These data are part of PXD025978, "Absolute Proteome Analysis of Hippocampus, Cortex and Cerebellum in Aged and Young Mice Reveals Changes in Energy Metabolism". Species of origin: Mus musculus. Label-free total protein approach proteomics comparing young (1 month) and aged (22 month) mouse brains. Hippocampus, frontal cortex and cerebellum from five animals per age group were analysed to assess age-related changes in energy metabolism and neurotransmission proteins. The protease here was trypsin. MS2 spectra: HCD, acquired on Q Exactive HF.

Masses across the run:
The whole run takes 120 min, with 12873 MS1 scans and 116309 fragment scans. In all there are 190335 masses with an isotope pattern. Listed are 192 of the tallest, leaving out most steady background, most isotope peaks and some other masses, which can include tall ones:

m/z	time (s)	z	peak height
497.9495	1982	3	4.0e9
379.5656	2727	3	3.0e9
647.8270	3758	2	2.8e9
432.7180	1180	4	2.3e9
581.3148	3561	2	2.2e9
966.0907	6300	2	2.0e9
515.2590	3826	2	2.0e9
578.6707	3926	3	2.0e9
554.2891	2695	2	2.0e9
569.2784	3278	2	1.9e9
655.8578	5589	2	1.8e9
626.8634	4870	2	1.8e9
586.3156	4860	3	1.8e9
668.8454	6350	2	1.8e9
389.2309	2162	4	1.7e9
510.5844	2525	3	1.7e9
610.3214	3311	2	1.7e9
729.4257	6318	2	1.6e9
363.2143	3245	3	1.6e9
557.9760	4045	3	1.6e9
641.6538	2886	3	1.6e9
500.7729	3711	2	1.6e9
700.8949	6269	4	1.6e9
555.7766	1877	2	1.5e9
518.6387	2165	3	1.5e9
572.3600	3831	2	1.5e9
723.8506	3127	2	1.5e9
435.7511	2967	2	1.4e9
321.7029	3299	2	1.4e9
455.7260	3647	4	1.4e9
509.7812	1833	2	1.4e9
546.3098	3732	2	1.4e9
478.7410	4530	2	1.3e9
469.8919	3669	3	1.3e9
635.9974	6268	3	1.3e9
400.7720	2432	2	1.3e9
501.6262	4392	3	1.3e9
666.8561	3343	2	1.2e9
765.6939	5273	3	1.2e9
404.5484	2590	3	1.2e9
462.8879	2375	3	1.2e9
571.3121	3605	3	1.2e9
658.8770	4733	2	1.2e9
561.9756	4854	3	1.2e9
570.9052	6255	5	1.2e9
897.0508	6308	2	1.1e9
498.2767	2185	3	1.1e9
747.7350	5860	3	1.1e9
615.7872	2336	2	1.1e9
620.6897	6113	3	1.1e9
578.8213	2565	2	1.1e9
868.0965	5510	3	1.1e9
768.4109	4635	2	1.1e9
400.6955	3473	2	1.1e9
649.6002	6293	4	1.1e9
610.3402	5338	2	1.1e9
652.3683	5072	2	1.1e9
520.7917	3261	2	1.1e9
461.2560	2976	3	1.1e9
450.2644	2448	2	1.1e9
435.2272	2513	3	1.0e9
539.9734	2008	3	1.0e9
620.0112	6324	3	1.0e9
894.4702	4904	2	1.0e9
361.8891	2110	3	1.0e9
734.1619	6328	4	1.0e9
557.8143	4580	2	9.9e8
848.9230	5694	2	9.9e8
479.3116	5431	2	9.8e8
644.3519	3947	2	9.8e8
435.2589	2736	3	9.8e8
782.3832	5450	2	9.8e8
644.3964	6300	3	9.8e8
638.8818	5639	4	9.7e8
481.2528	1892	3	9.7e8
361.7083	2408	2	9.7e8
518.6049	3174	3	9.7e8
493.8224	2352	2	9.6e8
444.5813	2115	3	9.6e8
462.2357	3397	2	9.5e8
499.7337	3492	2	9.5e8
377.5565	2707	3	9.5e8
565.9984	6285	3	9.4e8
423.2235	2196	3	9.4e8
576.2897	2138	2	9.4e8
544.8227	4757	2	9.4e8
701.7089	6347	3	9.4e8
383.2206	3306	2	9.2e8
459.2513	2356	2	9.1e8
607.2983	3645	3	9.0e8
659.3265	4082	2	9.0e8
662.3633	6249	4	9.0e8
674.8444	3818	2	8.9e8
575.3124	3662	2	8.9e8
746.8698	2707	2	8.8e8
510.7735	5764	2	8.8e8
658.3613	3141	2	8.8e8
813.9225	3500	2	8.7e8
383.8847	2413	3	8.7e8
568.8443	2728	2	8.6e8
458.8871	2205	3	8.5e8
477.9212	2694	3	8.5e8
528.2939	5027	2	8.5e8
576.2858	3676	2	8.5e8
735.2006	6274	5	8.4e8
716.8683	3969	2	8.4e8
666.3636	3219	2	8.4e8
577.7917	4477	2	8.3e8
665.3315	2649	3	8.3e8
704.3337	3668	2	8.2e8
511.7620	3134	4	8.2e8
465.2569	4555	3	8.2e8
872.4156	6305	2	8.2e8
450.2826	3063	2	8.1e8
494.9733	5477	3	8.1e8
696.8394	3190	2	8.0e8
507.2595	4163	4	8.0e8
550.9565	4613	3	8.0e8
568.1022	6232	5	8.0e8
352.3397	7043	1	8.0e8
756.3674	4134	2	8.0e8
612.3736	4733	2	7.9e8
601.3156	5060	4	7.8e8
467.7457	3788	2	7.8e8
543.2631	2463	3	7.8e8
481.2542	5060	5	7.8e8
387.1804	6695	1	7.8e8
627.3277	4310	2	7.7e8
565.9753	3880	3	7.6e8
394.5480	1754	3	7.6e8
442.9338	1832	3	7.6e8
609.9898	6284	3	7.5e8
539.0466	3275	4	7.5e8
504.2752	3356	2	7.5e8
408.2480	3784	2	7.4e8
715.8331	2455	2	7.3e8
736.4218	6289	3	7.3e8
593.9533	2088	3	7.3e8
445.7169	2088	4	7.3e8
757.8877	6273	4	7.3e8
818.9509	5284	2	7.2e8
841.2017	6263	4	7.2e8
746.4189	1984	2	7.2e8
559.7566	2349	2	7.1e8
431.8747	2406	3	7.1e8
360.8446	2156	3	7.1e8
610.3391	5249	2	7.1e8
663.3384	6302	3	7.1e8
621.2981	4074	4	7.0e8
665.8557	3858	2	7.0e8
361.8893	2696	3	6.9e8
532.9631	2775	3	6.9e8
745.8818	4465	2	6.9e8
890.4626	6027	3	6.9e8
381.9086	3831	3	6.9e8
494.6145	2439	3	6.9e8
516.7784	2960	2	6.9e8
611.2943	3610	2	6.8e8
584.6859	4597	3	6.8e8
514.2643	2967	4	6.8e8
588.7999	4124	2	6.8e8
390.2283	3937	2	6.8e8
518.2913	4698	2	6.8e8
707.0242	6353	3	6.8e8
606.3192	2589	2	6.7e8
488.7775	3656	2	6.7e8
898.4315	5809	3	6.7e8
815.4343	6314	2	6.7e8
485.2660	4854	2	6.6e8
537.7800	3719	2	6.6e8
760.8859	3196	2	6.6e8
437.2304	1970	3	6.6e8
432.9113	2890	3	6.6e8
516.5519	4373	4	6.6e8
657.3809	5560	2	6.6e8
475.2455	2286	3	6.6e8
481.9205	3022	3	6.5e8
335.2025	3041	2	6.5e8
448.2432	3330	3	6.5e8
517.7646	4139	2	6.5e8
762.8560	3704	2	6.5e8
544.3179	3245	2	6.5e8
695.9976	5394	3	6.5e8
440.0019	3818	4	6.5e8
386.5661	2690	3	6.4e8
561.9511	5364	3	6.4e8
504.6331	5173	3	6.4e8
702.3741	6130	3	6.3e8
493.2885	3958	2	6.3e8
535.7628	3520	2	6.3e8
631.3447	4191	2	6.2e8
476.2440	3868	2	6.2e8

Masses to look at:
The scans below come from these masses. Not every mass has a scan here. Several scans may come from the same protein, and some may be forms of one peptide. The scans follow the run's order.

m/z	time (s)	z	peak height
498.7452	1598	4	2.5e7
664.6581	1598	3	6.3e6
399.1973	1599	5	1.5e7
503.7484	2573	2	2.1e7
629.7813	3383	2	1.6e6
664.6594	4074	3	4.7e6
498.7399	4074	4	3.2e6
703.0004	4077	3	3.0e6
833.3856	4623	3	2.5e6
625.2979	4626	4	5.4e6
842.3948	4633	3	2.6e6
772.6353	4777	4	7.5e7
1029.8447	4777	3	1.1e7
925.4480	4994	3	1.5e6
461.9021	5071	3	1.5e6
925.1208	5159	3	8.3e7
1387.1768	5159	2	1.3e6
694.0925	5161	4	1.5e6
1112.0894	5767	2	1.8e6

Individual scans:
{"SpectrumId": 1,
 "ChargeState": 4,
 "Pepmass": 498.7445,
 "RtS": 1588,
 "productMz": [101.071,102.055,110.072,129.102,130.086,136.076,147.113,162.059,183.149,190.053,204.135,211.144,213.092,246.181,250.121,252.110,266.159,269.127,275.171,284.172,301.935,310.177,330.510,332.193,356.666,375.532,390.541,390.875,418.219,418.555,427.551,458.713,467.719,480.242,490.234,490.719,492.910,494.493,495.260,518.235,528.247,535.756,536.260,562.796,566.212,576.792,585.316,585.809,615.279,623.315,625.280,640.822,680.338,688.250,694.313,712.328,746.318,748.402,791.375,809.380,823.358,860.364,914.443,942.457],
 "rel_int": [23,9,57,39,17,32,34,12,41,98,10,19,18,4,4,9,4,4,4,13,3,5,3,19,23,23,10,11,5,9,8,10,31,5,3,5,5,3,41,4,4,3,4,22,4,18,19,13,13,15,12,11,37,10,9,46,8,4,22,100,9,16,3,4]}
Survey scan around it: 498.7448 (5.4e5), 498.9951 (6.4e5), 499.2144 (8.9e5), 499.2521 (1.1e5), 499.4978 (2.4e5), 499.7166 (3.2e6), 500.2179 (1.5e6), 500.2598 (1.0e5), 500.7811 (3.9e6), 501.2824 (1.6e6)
What each peak is:
y1: 147.113
y2: 284.172
y4: 528.247
y5: 615.279
y6: 712.328
y6(2+): 356.666
b2: 211.144
b9(2+): 495.260
b9(3+): 330.510
b10(2+): 576.792
b11(2+): 640.822
b11(3+): 427.551
y1-18: 129.102
y1-17: 130.086
y2-18: 266.159
y6-18: 694.313
y7-17: 823.358
b12-18(2+): 680.338
a2: 183.149
p-17(4+): 494.493
internal HGG: 252.110
Imm-Q: 101.071
Imm-E: 102.055
Imm-H: 110.072
Imm-Y: 136.076
Match: PIIEERHGGYQPSDEHK
Match confidence: secure
Lower-ranked matches: none
Protein: Creatine kinase B-type (Ckb, Q04447)

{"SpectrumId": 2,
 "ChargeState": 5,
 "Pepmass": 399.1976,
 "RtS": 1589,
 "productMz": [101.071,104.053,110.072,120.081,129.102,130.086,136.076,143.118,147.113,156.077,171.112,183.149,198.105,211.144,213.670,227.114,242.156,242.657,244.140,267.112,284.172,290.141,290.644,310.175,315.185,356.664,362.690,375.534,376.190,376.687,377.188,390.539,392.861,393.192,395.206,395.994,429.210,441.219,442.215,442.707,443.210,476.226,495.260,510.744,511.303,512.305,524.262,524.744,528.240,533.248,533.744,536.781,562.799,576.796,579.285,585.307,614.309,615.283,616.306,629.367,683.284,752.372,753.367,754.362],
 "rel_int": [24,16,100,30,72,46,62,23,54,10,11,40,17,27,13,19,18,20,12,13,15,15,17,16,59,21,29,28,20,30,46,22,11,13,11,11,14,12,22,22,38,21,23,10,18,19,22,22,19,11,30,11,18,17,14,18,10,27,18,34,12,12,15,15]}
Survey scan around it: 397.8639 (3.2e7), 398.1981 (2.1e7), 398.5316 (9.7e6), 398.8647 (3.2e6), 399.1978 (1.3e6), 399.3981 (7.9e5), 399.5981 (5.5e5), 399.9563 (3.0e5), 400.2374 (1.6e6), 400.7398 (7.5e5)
Same neutral mass as scan 1, at another charge and at about the same time. Recurring here: scan 1's b2, b9(2+), b10(2+), y1, y2, y4, y5 and y6(2+).
What each peak is:
y1: 147.113
y2: 284.172
y4: 528.240
y5: 615.283
y6(2+): 356.664
b2: 211.144
b9(2+): 495.260
b10(2+): 576.796
y1-18: 129.102
y1-17: 130.086
y3-18: 395.206
y3-18(2+): 198.105
a2: 183.149
Imm-Q: 101.071
Imm-H: 110.072
Imm-Y: 136.076
Match: PIIEERHGGYQPSDEHK
Match confidence: secure
Lower-ranked matches: none
Protein: Creatine kinase B-type (Ckb, Q04447)

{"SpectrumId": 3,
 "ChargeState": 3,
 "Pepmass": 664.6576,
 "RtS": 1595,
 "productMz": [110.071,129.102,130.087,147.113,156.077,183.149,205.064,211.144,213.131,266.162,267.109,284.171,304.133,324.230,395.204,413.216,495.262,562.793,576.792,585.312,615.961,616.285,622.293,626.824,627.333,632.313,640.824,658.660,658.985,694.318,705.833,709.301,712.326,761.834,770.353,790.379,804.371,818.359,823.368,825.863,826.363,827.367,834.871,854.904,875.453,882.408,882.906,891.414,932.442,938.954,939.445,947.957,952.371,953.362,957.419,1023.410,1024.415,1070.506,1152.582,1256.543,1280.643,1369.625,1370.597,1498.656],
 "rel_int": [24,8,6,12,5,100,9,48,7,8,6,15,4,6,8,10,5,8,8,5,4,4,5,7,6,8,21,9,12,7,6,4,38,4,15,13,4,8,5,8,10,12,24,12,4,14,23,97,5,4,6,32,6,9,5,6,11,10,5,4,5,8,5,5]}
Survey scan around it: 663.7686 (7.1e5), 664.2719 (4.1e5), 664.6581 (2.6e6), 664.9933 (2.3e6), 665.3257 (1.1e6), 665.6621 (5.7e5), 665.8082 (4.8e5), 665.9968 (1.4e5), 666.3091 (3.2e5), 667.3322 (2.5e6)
Same neutral mass as scan 2, at another charge and at about the same time. Recurring here: that scan's b2, b9(2+), b10(2+), y1 and y2.
What each peak is:
y1: 147.113
y2: 284.171
y3: 413.216
y6: 712.326
y12(2+): 705.833
y13(2+): 770.353
y14(2+): 834.871
y15(2+): 891.414
y16(2+): 947.957
b2: 211.144
b3: 324.230
b9(2+): 495.262
b10: 1152.582
b10(2+): 576.792
b11: 1280.643
b11(2+): 640.824
b14(2+): 790.379
b15(2+): 854.904
y1-18: 129.102
y1-17: 130.087
y2-18: 266.162
y3-18: 395.204
y6-18: 694.318
y7-17: 823.368
y13-17(2+): 761.834
y14-18(2+): 825.863
y14-17(2+): 826.363
y15-18(2+): 882.408
y15-17(2+): 882.906
y16-18(2+): 938.954
y16-17(2+): 939.445
b11-17(2+): 632.313
a2: 183.149
p-18(3+): 658.660
p-17(3+): 658.985
internal EH: 267.109
Imm-H: 110.071
Match: PIIEERHGGYQPSDEHK
Match confidence: secure
Lower-ranked matches: none
Protein: Creatine kinase B-type (Ckb, Q04447)

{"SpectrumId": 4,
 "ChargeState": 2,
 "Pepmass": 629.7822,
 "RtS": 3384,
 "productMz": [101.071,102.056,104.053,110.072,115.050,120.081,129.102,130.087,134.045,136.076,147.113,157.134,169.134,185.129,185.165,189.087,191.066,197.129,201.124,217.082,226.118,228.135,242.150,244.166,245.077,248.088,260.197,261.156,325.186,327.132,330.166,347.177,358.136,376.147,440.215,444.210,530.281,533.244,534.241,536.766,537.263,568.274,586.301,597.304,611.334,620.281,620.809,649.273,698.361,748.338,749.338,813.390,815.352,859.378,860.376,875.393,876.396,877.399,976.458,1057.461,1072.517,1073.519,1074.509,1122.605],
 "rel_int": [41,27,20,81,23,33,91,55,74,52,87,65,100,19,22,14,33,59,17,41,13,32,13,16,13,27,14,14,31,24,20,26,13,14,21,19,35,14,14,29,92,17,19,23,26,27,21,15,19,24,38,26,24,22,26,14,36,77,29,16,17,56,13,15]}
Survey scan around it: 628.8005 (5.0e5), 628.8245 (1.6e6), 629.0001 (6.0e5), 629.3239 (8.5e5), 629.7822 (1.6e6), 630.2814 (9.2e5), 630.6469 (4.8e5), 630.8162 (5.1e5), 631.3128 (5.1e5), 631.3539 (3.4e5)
What each peak is:
y1: 134.045
y2: 191.066
y3: 248.088
y4: 376.147
y8: 815.352
b2: 217.082
b3: 330.166
b4: 444.210
y4-18: 358.136
a2: 189.087
Imm-Q: 101.071
Match: TDLNPDNLQGGD
Match confidence: probable
Lower-ranked matches: none
Protein: Creatine kinase B-type (Ckb, Q04447)

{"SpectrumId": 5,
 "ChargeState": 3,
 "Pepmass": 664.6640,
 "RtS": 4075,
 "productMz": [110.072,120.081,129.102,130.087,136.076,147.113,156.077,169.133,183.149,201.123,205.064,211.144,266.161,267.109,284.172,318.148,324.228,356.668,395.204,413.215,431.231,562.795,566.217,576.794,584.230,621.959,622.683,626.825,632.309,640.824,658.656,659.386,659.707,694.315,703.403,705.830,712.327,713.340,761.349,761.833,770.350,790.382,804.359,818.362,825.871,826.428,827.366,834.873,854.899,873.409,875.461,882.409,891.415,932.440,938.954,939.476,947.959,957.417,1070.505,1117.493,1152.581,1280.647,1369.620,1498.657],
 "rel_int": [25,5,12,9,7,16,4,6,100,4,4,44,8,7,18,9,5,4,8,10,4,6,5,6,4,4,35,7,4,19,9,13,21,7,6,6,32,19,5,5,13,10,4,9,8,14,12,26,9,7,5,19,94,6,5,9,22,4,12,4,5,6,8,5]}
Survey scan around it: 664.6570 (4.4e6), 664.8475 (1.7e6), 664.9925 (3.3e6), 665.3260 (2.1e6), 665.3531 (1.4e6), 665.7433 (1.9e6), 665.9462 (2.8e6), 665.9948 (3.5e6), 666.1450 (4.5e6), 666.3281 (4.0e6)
The same neutral mass as scan 2, at another charge, but 41 min later. The peaks in common include that scan's b2, b10(2+), y1, y2 and y6(2+).
What each peak is:
y1: 147.113
y2: 284.172
y3: 413.215
y6: 712.327
y6(2+): 356.668
y10: 1117.493
y12(2+): 705.830
y13(2+): 770.350
y14(2+): 834.873
y15(2+): 891.415
y16(2+): 947.959
b2: 211.144
b3: 324.228
b10: 1152.581
b10(2+): 576.794
b11: 1280.647
b11(2+): 640.824
b14(2+): 790.382
b15(2+): 854.899
y1-18: 129.102
y1-17: 130.087
y2-18: 266.161
y3-18: 395.204
y6-18: 694.315
y13-18(2+): 761.349
y13-17(2+): 761.833
y14-18(2+): 825.871
y15-18(2+): 882.409
y16-18(2+): 938.954
b11-17(2+): 632.309
a2: 183.149
p-18(3+): 658.656
internal EH: 267.109
internal PSDEH: 566.217
Imm-H: 110.072
Imm-Y: 136.076
Match: PIIEERHGGYQPSDEHK
Match confidence: probable
Lower-ranked matches: none
Protein: Creatine kinase B-type (Ckb, Q04447)

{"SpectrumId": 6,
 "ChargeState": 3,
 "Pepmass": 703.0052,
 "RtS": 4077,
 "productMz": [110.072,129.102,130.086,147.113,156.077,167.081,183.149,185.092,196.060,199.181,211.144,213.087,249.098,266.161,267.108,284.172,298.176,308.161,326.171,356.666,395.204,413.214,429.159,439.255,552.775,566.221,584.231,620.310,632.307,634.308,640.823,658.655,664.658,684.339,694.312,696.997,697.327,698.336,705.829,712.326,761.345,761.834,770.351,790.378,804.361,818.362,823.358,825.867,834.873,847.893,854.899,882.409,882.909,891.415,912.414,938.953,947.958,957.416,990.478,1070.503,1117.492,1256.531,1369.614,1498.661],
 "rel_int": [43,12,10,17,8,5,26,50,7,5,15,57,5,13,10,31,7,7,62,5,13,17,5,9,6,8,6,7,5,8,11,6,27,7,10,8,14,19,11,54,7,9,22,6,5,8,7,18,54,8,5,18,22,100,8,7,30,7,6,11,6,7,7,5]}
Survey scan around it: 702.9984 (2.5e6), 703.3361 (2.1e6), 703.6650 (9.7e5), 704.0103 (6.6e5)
Relative to scan 5, this peptide measures about 115.02 Da heavier. Recurring here: that scan's y6, y6(2+), y10, y12(2+), y13(2+), y14(2+), y15(2+) and y16(2+). Moved by the same mass, divided by the ion's charge: scan 5's b2 to 326.171 (b3 here), b3 to 439.255 (b4 here), b10(2+) to 634.308 (b11(2+) here), b11(2+) to 698.336 (b12(2+) here), b14(2+) to 847.893 (b15(2+) here).
What each peak is:
y1: 147.113
y2: 284.172
y3: 413.214
y6: 712.326
y6(2+): 356.666
y10: 1117.492
y12(2+): 705.829
y13(2+): 770.351
y14(2+): 834.873
y15(2+): 891.415
y16(2+): 947.958
y16(3+): 632.307
y17(3+): 664.658
b2: 213.087
b3: 326.171
b4: 439.255
b10(2+): 552.775
b11(2+): 634.308
b12(2+): 698.336
b14(2+): 790.378
b15(2+): 847.893
b16(2+): 912.414
y1-18: 129.102
y1-17: 130.086
y2-18: 266.161
y3-18: 395.204
y6-18: 694.312
y7-17: 823.358
y13-18(2+): 761.345
y13-17(2+): 761.834
y14-18(2+): 825.867
y15-18(2+): 882.409
y15-17(2+): 882.909
y16-18(2+): 938.953
b3-18: 308.161
a2: 185.092
a3: 298.176
p-18(3+): 696.997
internal PI-28: 183.149
internal PI: 211.144
internal EH-18: 249.098
internal EH: 267.108
internal PSDE: 429.159
internal PSDEH: 566.221
Imm-H: 110.072
p-18(3+) M+1: 697.327
Match: DPIIEERHGGYQPSDEHK
Match confidence: probable
Lower-ranked matches: none
Protein: Creatine kinase B-type (Ckb, Q04447)

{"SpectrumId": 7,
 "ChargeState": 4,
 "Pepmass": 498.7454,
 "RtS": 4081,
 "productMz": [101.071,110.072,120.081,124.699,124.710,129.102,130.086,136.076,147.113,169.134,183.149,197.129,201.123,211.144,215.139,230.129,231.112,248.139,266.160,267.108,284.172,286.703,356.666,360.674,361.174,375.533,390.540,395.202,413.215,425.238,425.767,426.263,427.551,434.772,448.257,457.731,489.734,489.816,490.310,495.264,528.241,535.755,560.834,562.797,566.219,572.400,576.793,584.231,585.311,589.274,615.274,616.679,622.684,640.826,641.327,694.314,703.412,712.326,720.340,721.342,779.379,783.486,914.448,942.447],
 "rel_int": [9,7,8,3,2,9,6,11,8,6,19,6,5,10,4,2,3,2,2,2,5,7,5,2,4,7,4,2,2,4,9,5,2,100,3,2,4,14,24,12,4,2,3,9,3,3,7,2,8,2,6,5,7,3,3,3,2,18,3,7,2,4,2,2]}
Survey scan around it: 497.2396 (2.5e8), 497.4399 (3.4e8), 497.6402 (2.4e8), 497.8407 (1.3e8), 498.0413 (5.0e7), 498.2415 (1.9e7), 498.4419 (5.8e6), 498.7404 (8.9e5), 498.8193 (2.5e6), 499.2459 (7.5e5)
The same neutral mass as scan 2, in a different charge state, but 42 min later. Shared peaks include scan 2's b2, b9(2+), b10(2+), y1, y2, y4, y5 and y6(2+).
What each peak is:
y1: 147.113
y2: 284.172
y3: 413.215
y4: 528.241
y5: 615.274
y6: 712.326
y6(2+): 356.666
b2: 211.144
b9(2+): 495.264
b10(2+): 576.793
b11(2+): 640.826
b11(3+): 427.551
y1-18: 129.102
y1-17: 130.086
y2-18: 266.160
y3-18: 395.202
y6-18: 694.314
a2: 183.149
internal PSDEH: 566.219
Imm-Q: 101.071
Imm-H: 110.072
Imm-Y: 136.076
b11(2+) M+1: 641.327
Match: PIIEERHGGYQPSDEHK
Match confidence: secure
Lower-ranked matches: none
Protein: Creatine kinase B-type (Ckb, Q04447)

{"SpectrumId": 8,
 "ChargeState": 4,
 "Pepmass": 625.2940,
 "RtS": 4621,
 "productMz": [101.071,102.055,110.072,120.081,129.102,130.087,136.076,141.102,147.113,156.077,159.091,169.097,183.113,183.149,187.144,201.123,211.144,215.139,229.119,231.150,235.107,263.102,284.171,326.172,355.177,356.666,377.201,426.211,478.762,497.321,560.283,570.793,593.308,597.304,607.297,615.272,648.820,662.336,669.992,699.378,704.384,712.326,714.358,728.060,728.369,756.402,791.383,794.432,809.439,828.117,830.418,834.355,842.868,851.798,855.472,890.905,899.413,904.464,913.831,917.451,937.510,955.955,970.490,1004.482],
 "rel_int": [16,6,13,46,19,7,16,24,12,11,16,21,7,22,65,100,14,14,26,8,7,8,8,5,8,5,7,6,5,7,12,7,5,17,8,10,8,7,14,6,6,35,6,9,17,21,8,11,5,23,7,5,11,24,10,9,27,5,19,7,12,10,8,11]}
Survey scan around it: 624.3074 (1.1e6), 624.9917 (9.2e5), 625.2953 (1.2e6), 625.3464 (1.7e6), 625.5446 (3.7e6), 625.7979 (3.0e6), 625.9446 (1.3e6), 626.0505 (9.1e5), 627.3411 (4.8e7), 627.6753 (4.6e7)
What each peak is:
y1: 147.113
y2: 284.171
y5: 615.272
y6: 712.326
y6(2+): 356.666
y14(2+): 842.868
y15(2+): 899.413
y16(2+): 955.955
y17(2+): 1004.482
y17(3+): 669.992
b2: 229.119
y1-18: 129.102
y1-17: 130.087
y14-17(2+): 834.355
y15-17(2+): 890.905
a2: 201.123
internal DPI: 326.172
Imm-Q: 101.071
Imm-E: 102.055
Imm-H: 110.072
Imm-F: 120.081
Imm-Y: 136.076
Match: DLFDPIIEERH(ox)GGYQPSDEHK
Match confidence: outside chance
Lower-ranked matches: none
Protein: Creatine kinase B-type (Ckb, Q04447), if the peptide is right

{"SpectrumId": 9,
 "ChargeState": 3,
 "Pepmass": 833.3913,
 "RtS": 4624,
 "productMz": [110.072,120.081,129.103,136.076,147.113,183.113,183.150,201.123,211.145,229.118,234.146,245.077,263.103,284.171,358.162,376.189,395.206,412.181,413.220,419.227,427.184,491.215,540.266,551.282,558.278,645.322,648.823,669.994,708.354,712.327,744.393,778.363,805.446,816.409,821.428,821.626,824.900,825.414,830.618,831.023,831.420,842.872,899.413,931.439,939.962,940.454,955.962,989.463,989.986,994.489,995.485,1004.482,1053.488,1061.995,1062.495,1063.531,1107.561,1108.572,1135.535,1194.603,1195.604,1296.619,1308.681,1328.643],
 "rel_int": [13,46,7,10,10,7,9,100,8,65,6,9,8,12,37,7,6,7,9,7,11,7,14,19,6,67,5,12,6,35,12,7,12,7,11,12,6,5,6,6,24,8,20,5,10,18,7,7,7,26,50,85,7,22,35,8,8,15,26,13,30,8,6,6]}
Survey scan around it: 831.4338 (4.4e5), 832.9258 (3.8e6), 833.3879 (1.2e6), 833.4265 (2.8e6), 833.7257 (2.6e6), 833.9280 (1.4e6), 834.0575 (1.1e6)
Relative to scan 6, the neutral mass is about 391.16 Da heavier. Shared peaks include scan 6's y1, y2, y3 and y6.
What each peak is:
y1: 147.113
y2: 284.171
y3: 413.220
y6: 712.327
y13(2+): 778.363
y14(2+): 842.872
y15(2+): 899.413
y16(2+): 955.962
y17(2+): 1004.482
y18(2+): 1061.995
y19(2+): 1135.535
b2: 229.118
b3: 376.189
b4: 491.215
y1-18: 129.103
y3-18: 395.206
y7-17(2+): 412.181
y17-18(2+): 995.485
y18-17(2+): 1053.488
a2: 201.123
internal PI-28: 183.150
internal PI: 211.145
internal DE: 245.077
internal FD: 263.103
Imm-H: 110.072
Imm-F: 120.081
Imm-Y: 136.076
y18(2+) M+1: 1062.495
Match: DLFDPIIEERH(ox)GGYQPSDEHK
Match confidence: favoured
Lower-ranked matches: none
Protein: Creatine kinase B-type (Ckb, Q04447), if the peptide is right

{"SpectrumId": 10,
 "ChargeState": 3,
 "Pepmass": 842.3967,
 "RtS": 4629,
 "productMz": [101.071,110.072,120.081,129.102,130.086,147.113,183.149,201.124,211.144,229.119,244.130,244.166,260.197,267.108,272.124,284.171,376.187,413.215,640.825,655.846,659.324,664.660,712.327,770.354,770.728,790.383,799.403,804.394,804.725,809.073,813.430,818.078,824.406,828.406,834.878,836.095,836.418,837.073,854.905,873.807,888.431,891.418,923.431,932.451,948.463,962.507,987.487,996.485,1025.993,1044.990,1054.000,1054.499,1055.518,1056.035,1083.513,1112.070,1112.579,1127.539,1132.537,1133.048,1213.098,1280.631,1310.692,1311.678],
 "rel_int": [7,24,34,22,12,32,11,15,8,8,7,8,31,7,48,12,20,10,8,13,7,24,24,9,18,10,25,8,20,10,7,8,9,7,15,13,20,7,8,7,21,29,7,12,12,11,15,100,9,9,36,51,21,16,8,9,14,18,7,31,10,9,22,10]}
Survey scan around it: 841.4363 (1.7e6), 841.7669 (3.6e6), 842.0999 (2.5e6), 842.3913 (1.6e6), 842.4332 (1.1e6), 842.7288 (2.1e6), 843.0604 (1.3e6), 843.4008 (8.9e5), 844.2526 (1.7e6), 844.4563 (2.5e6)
Compared with scan 6, this peptide measures about 418.17 Da heavier. Recurring here: that scan's y1, y2, y3, y6, y13(2+), y14(2+) and y15(2+).
What each peak is:
y1: 147.113
y2: 284.171
y3: 413.215
y6: 712.327
y13(2+): 770.354
y14(2+): 834.878
y15(2+): 891.418
y17(2+): 996.485
y18(2+): 1054.000
y19(2+): 1127.539
b2: 272.124
y1-18: 129.102
y1-17: 130.086
y17-18(2+): 987.487
y18-18(2+): 1044.990
a2: 244.130
internal PI-28: 183.149
internal PI: 211.144
internal EH: 267.108
internal LFD: 376.187
Imm-Q: 101.071
Imm-H: 110.072
Imm-F: 120.081
y18(2+) M+1: 1054.499
Match: (carb)-DLFDPIIEERHGGYQPSDEHK
Match confidence: favoured
Lower-ranked matches: none
Protein: Creatine kinase B-type (Ckb, Q04447), if the peptide is right

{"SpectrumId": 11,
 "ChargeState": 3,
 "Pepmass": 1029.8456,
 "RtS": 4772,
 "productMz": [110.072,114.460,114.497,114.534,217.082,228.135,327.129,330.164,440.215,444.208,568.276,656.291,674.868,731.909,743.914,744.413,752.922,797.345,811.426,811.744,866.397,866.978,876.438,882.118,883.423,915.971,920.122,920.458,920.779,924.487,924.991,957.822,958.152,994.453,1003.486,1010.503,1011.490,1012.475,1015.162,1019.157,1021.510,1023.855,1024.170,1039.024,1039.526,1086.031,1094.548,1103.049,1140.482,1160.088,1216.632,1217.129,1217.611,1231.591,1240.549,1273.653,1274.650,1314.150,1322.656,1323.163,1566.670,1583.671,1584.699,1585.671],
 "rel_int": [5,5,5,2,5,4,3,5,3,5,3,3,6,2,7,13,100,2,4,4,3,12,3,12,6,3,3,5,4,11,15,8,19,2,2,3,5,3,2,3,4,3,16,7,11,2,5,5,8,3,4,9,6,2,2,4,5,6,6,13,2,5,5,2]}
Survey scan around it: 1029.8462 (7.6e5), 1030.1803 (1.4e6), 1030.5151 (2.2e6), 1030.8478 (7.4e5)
Compared with scan 4, this peptide measures about 1828.97 Da heavier. Recurring here: that scan's b2, b3 and b4.
What each peak is:
y13(2+): 752.922
y15(2+): 866.978
y16(2+): 924.487
y18(2+): 1010.503
y19(2+): 1039.024
y20(2+): 1103.049
y22(2+): 1216.632
y24(2+): 1322.656
y25(3+): 920.122
y26(3+): 957.822
b2: 217.082
b3: 330.164
b4: 444.208
b6: 656.291
b8: 883.423
b9: 1011.490
b12: 1240.549
b15: 1583.671
y13-18(2+): 743.914
y13-17(2+): 744.413
y16-17(2+): 915.971
y20-17(2+): 1094.548
y24-17(2+): 1314.150
b8-17: 866.397
b9-17: 994.453
b15-17: 1566.670
p-18(3+): 1023.855
p-17(3+): 1024.170
internal LN: 228.135
internal NPD: 327.129
internal DLNP: 440.215
internal PDNLQ: 568.276
y25(3+) M+1: 920.458
y16(2+) M+1: 924.991
y26(3+) M+1: 958.152
y19(2+) M+1: 1039.526
y22(2+) M+1: 1217.129
y24(2+) M+1: 1323.163
Match: TDLNPDNLQGGDDLDPNYVLSSRVRTGR
Match confidence: probable
Lower-ranked matches: none
Protein: Creatine kinase B-type (Ckb, Q04447)

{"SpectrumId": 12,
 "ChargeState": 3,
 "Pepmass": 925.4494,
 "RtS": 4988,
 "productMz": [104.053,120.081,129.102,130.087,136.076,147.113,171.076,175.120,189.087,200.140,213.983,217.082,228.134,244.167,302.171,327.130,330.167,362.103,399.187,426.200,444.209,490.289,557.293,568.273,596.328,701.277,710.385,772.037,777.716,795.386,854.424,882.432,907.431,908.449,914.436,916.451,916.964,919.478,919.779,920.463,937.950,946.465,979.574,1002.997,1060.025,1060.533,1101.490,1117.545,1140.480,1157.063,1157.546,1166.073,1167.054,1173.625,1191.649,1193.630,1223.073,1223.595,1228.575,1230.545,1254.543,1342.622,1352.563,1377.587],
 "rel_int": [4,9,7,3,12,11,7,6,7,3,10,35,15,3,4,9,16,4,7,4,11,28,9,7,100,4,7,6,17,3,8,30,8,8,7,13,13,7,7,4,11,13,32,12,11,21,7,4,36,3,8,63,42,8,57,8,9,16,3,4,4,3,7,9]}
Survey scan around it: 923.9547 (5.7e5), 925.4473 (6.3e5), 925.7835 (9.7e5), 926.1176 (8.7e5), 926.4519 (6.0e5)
Compared with scan 11, the neutral mass is about 313.19 Da lighter. Recurring here: scan 11's b2, b3 and b4. Shifted by that mass, divided by the ion's charge: that scan's y13(2+) to 596.328 (y10(2+) here), y15(2+) to 710.385 (y12(2+) here), y19(2+) to 882.432 (y16(2+) here), y20(2+) to 946.465 (y17(2+) here), y22(2+) to 1060.025 (y19(2+) here).
What each peak is:
y1: 175.120
y8: 979.574
y8(2+): 490.289
y10: 1191.649
y10(2+): 596.328
y12(2+): 710.385
y16(2+): 882.432
y17(2+): 946.465
y18(2+): 1002.997
y19(2+): 1060.025
y20(2+): 1117.545
y21(2+): 1166.073
b2: 217.082
b3: 330.167
b4: 444.209
y17-17(2+): 937.950
y21-18(2+): 1157.063
y21-17(2+): 1157.546
b4-18: 426.200
a2: 189.087
a3: 302.171
p-17(3+): 919.779
internal LN-28: 200.140
internal LN: 228.134
internal NPD: 327.130
internal PDNLQ: 568.273
Imm-Y: 136.076
y19(2+) M+1: 1060.533
Match: TDLNPDNLQGGDDLDPN(deam)YVLSSRVR
Match confidence: secure
Lower-ranked matches: none
Protein: Creatine kinase B-type (Ckb, Q04447)

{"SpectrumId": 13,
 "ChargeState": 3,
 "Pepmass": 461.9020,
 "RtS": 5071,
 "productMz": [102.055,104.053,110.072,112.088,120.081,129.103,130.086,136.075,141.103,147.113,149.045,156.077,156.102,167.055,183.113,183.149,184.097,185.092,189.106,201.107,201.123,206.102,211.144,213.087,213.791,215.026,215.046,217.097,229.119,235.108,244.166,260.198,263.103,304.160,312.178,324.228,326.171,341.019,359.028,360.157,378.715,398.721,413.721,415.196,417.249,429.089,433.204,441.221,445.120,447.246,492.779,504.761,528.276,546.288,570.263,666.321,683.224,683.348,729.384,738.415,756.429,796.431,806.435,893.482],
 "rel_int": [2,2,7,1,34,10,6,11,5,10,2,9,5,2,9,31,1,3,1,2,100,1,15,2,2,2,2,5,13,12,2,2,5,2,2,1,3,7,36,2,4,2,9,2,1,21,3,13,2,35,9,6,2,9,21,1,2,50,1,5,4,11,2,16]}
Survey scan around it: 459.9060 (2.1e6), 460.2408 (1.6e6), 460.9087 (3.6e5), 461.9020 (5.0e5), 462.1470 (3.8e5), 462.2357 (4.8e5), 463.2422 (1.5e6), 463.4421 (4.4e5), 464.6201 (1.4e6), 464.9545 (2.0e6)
What each peak is:
y1: 156.077
y2: 312.178
y3: 441.221
y4: 570.263
y5: 683.348
y6: 796.431
y6(2+): 398.721
y7: 893.482
y7(2+): 447.246
y8(2+): 504.761
b2: 229.119
y5-17: 666.321
a2: 201.123
internal PI-28: 183.149
internal DP-28: 185.092
internal PI: 211.144
internal DP: 213.087
internal FD-28: 235.108
internal FD: 263.103
internal PII: 324.228
internal DPI: 326.171
internal FDP: 360.157
internal EER: 415.196
internal IEER: 528.276
internal PIIEER: 738.415
Imm-E: 102.055
Imm-H: 110.072
Imm-R-17: 112.088
Imm-F: 120.081
Match: DLFDPIIEERH
Match confidence: secure
Lower-ranked matches: none
Protein: Creatine kinase B-type (Ckb, Q04447)

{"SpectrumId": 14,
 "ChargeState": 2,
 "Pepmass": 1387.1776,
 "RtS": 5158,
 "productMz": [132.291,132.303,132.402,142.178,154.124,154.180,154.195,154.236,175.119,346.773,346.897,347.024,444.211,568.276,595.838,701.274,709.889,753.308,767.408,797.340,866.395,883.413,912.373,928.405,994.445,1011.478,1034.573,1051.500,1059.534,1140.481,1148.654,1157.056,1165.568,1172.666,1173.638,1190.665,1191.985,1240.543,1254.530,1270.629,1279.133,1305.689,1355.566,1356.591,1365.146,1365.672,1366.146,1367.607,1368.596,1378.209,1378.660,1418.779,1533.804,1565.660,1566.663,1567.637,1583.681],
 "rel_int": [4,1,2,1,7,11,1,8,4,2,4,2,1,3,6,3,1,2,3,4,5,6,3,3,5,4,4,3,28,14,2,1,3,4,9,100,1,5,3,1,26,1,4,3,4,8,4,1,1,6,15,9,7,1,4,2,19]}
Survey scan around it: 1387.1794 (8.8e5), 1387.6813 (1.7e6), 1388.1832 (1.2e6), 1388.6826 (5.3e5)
Compared with scan 12, the neutral mass is about 0.99 Da lighter. The peaks in common include scan 12's b4 and y1. Moved by the same mass, divided by the ion's charge: scan 12's y10 to 1190.665, y12(2+) to 709.889, y19(2+) to 1059.534, y21(2+) to 1165.568.
What each peak is:
y1: 175.119
y10: 1190.665
y11: 1305.689
y12: 1418.779
y12(2+): 709.889
y13: 1533.804
y13(2+): 767.408
y19(2+): 1059.534
y21(2+): 1165.568
y23(2+): 1279.133
b4: 444.211
b8: 883.413
b9: 1011.478
b12: 1240.543
b13: 1355.566
b15: 1583.681
y10-18: 1172.666
y10-17: 1173.638
y21-17(2+): 1157.056
y23-17(2+): 1270.629
b7-17: 753.308
b8-17: 866.395
b9-17: 994.445
b15-18: 1565.660
b15-17: 1566.663
p-17(2+): 1378.660
internal PDNLQ: 568.276
Match: TDLNPDNLQGGDDLDPNYVLSSRVR
Match confidence: probable
Lower-ranked matches: none
Protein: Creatine kinase B-type (Ckb, Q04447)

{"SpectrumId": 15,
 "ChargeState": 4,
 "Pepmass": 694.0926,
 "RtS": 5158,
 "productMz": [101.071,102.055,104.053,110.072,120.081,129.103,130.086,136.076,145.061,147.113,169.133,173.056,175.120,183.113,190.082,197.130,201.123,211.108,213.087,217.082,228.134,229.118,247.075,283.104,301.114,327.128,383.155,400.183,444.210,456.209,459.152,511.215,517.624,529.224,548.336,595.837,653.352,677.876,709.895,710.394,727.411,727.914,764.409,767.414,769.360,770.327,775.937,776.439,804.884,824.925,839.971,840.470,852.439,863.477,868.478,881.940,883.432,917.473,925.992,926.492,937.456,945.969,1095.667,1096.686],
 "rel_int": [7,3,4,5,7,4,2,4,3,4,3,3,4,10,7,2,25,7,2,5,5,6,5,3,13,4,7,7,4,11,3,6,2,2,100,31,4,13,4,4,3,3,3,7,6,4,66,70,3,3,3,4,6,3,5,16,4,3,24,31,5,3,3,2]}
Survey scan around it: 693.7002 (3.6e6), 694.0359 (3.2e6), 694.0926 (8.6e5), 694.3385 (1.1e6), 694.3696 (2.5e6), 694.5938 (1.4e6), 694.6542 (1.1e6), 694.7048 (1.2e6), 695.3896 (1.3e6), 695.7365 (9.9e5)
Same neutral mass as scan 14, in a different charge state and at about the same time. Shared peaks include that scan's b4, y1, y12(2+) and y13(2+).
What each peak is:
y1: 175.120
y10(2+): 595.837
y11(2+): 653.352
y12(2+): 709.895
y13(2+): 767.414
y14(2+): 824.925
y16(2+): 881.940
y17(2+): 945.969
b2: 217.082
b4: 444.210
b7: 770.327
y17-17(2+): 937.456
Imm-Q: 101.071
Imm-Y: 136.076
y12(2+) M+1: 710.394
Match: TDLNPDNLQGGDDLDPNYVLSSRVR
Match confidence: probable
Lower-ranked matches: none
Protein: Creatine kinase B-type (Ckb, Q04447)

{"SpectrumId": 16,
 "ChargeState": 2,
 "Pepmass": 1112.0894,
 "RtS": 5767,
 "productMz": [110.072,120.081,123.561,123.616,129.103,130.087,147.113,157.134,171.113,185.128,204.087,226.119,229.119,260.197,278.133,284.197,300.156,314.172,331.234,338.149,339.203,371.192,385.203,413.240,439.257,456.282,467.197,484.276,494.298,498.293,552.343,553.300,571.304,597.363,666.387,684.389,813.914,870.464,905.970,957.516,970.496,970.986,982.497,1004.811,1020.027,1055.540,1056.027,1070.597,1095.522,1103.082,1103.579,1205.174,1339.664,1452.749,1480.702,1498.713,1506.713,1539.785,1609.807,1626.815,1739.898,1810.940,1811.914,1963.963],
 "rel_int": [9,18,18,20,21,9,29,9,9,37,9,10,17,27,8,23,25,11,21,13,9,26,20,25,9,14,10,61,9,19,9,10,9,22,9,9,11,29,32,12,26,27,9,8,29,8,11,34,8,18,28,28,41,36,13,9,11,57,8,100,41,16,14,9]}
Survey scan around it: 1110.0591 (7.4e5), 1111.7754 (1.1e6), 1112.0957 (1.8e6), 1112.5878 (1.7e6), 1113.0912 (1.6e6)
What each peak is:
y1: 147.113
y2: 260.197
y3: 331.234
y4: 494.298
y8: 957.516
y9: 1070.597
y12: 1339.664
y13: 1452.749
y14: 1539.785
y15: 1626.815
y15(2+): 813.914
y16: 1739.898
y17: 1810.940
y17(2+): 905.970
y18(2+): 970.496
y19(2+): 1020.027
y20(2+): 1055.540
b2: 185.128
b3: 284.197
b4: 413.240
b5: 484.276
b6: 597.363
b7: 684.389
b19: 1963.963
b19(2+): 982.497
y1-18: 129.103
y1-17: 130.087
b7-18: 666.387
a2: 157.134
a5: 456.282
p-18(2+): 1103.082
p-17(2+): 1103.579
internal AV: 171.113
internal VE: 229.119
internal AVE: 300.156
internal EAL: 314.172
internal AVEA: 371.192
Match: LAVEALSSLDGD(-h2o)LSGRYYALK
Match confidence: uncertain
Lower-ranked matches: LAVEALSSLD(-h2o)GDLSGRYYALK [uncertain]
Protein: Creatine kinase B-type (Ckb, Q04447)

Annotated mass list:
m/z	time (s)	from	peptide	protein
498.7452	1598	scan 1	PIIEERHGGYQPSDEHK	Ckb
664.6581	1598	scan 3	PIIEERHGGYQPSDEHK	Ckb
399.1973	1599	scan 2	PIIEERHGGYQPSDEHK	Ckb
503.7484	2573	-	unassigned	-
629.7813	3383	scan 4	TDLNPDNLQGGD	Ckb
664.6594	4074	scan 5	PIIEERHGGYQPSDEHK	Ckb
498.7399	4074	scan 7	PIIEERHGGYQPSDEHK	Ckb
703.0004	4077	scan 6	DPIIEERHGGYQPSDEHK	Ckb
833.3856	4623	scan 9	DLFDPIIEERH(ox)GGYQPSDEHK (uncertain)	Ckb, if the peptide is right
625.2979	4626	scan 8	DLFDPIIEERH(ox)GGYQPSDEHK (only a guess)	Ckb, if the peptide is right
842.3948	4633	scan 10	(carb)-DLFDPIIEERHGGYQPSDEHK (uncertain)	Ckb, if the peptide is right
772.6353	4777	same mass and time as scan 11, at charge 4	TDLNPDNLQGGDDLDPNYVLSSRVRTGR	Ckb
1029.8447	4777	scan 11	TDLNPDNLQGGDDLDPNYVLSSRVRTGR	Ckb
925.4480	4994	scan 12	TDLNPDNLQGGDDLDPN(deam)YVLSSRVR	Ckb
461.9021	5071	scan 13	DLFDPIIEERH	Ckb
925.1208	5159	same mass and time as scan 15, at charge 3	TDLNPDNLQGGDDLDPNYVLSSRVR	Ckb
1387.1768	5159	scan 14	TDLNPDNLQGGDDLDPNYVLSSRVR	Ckb
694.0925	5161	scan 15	TDLNPDNLQGGDDLDPNYVLSSRVR	Ckb
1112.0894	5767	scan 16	LAVEALSSLDGD(-h2o)LSGRYYALK (site uncertain)	Ckb

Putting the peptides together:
- Scans 1, 2, 3, 4, 5, 6, 7, 11, 12, 13, 14, 15 and 16: 7 peptides of Creatine kinase B-type (Ckb, Q04447). These scans cover residues 87-135 and 157-177 of its 381 residues. Scans 8, 9 and 10 may belong here too.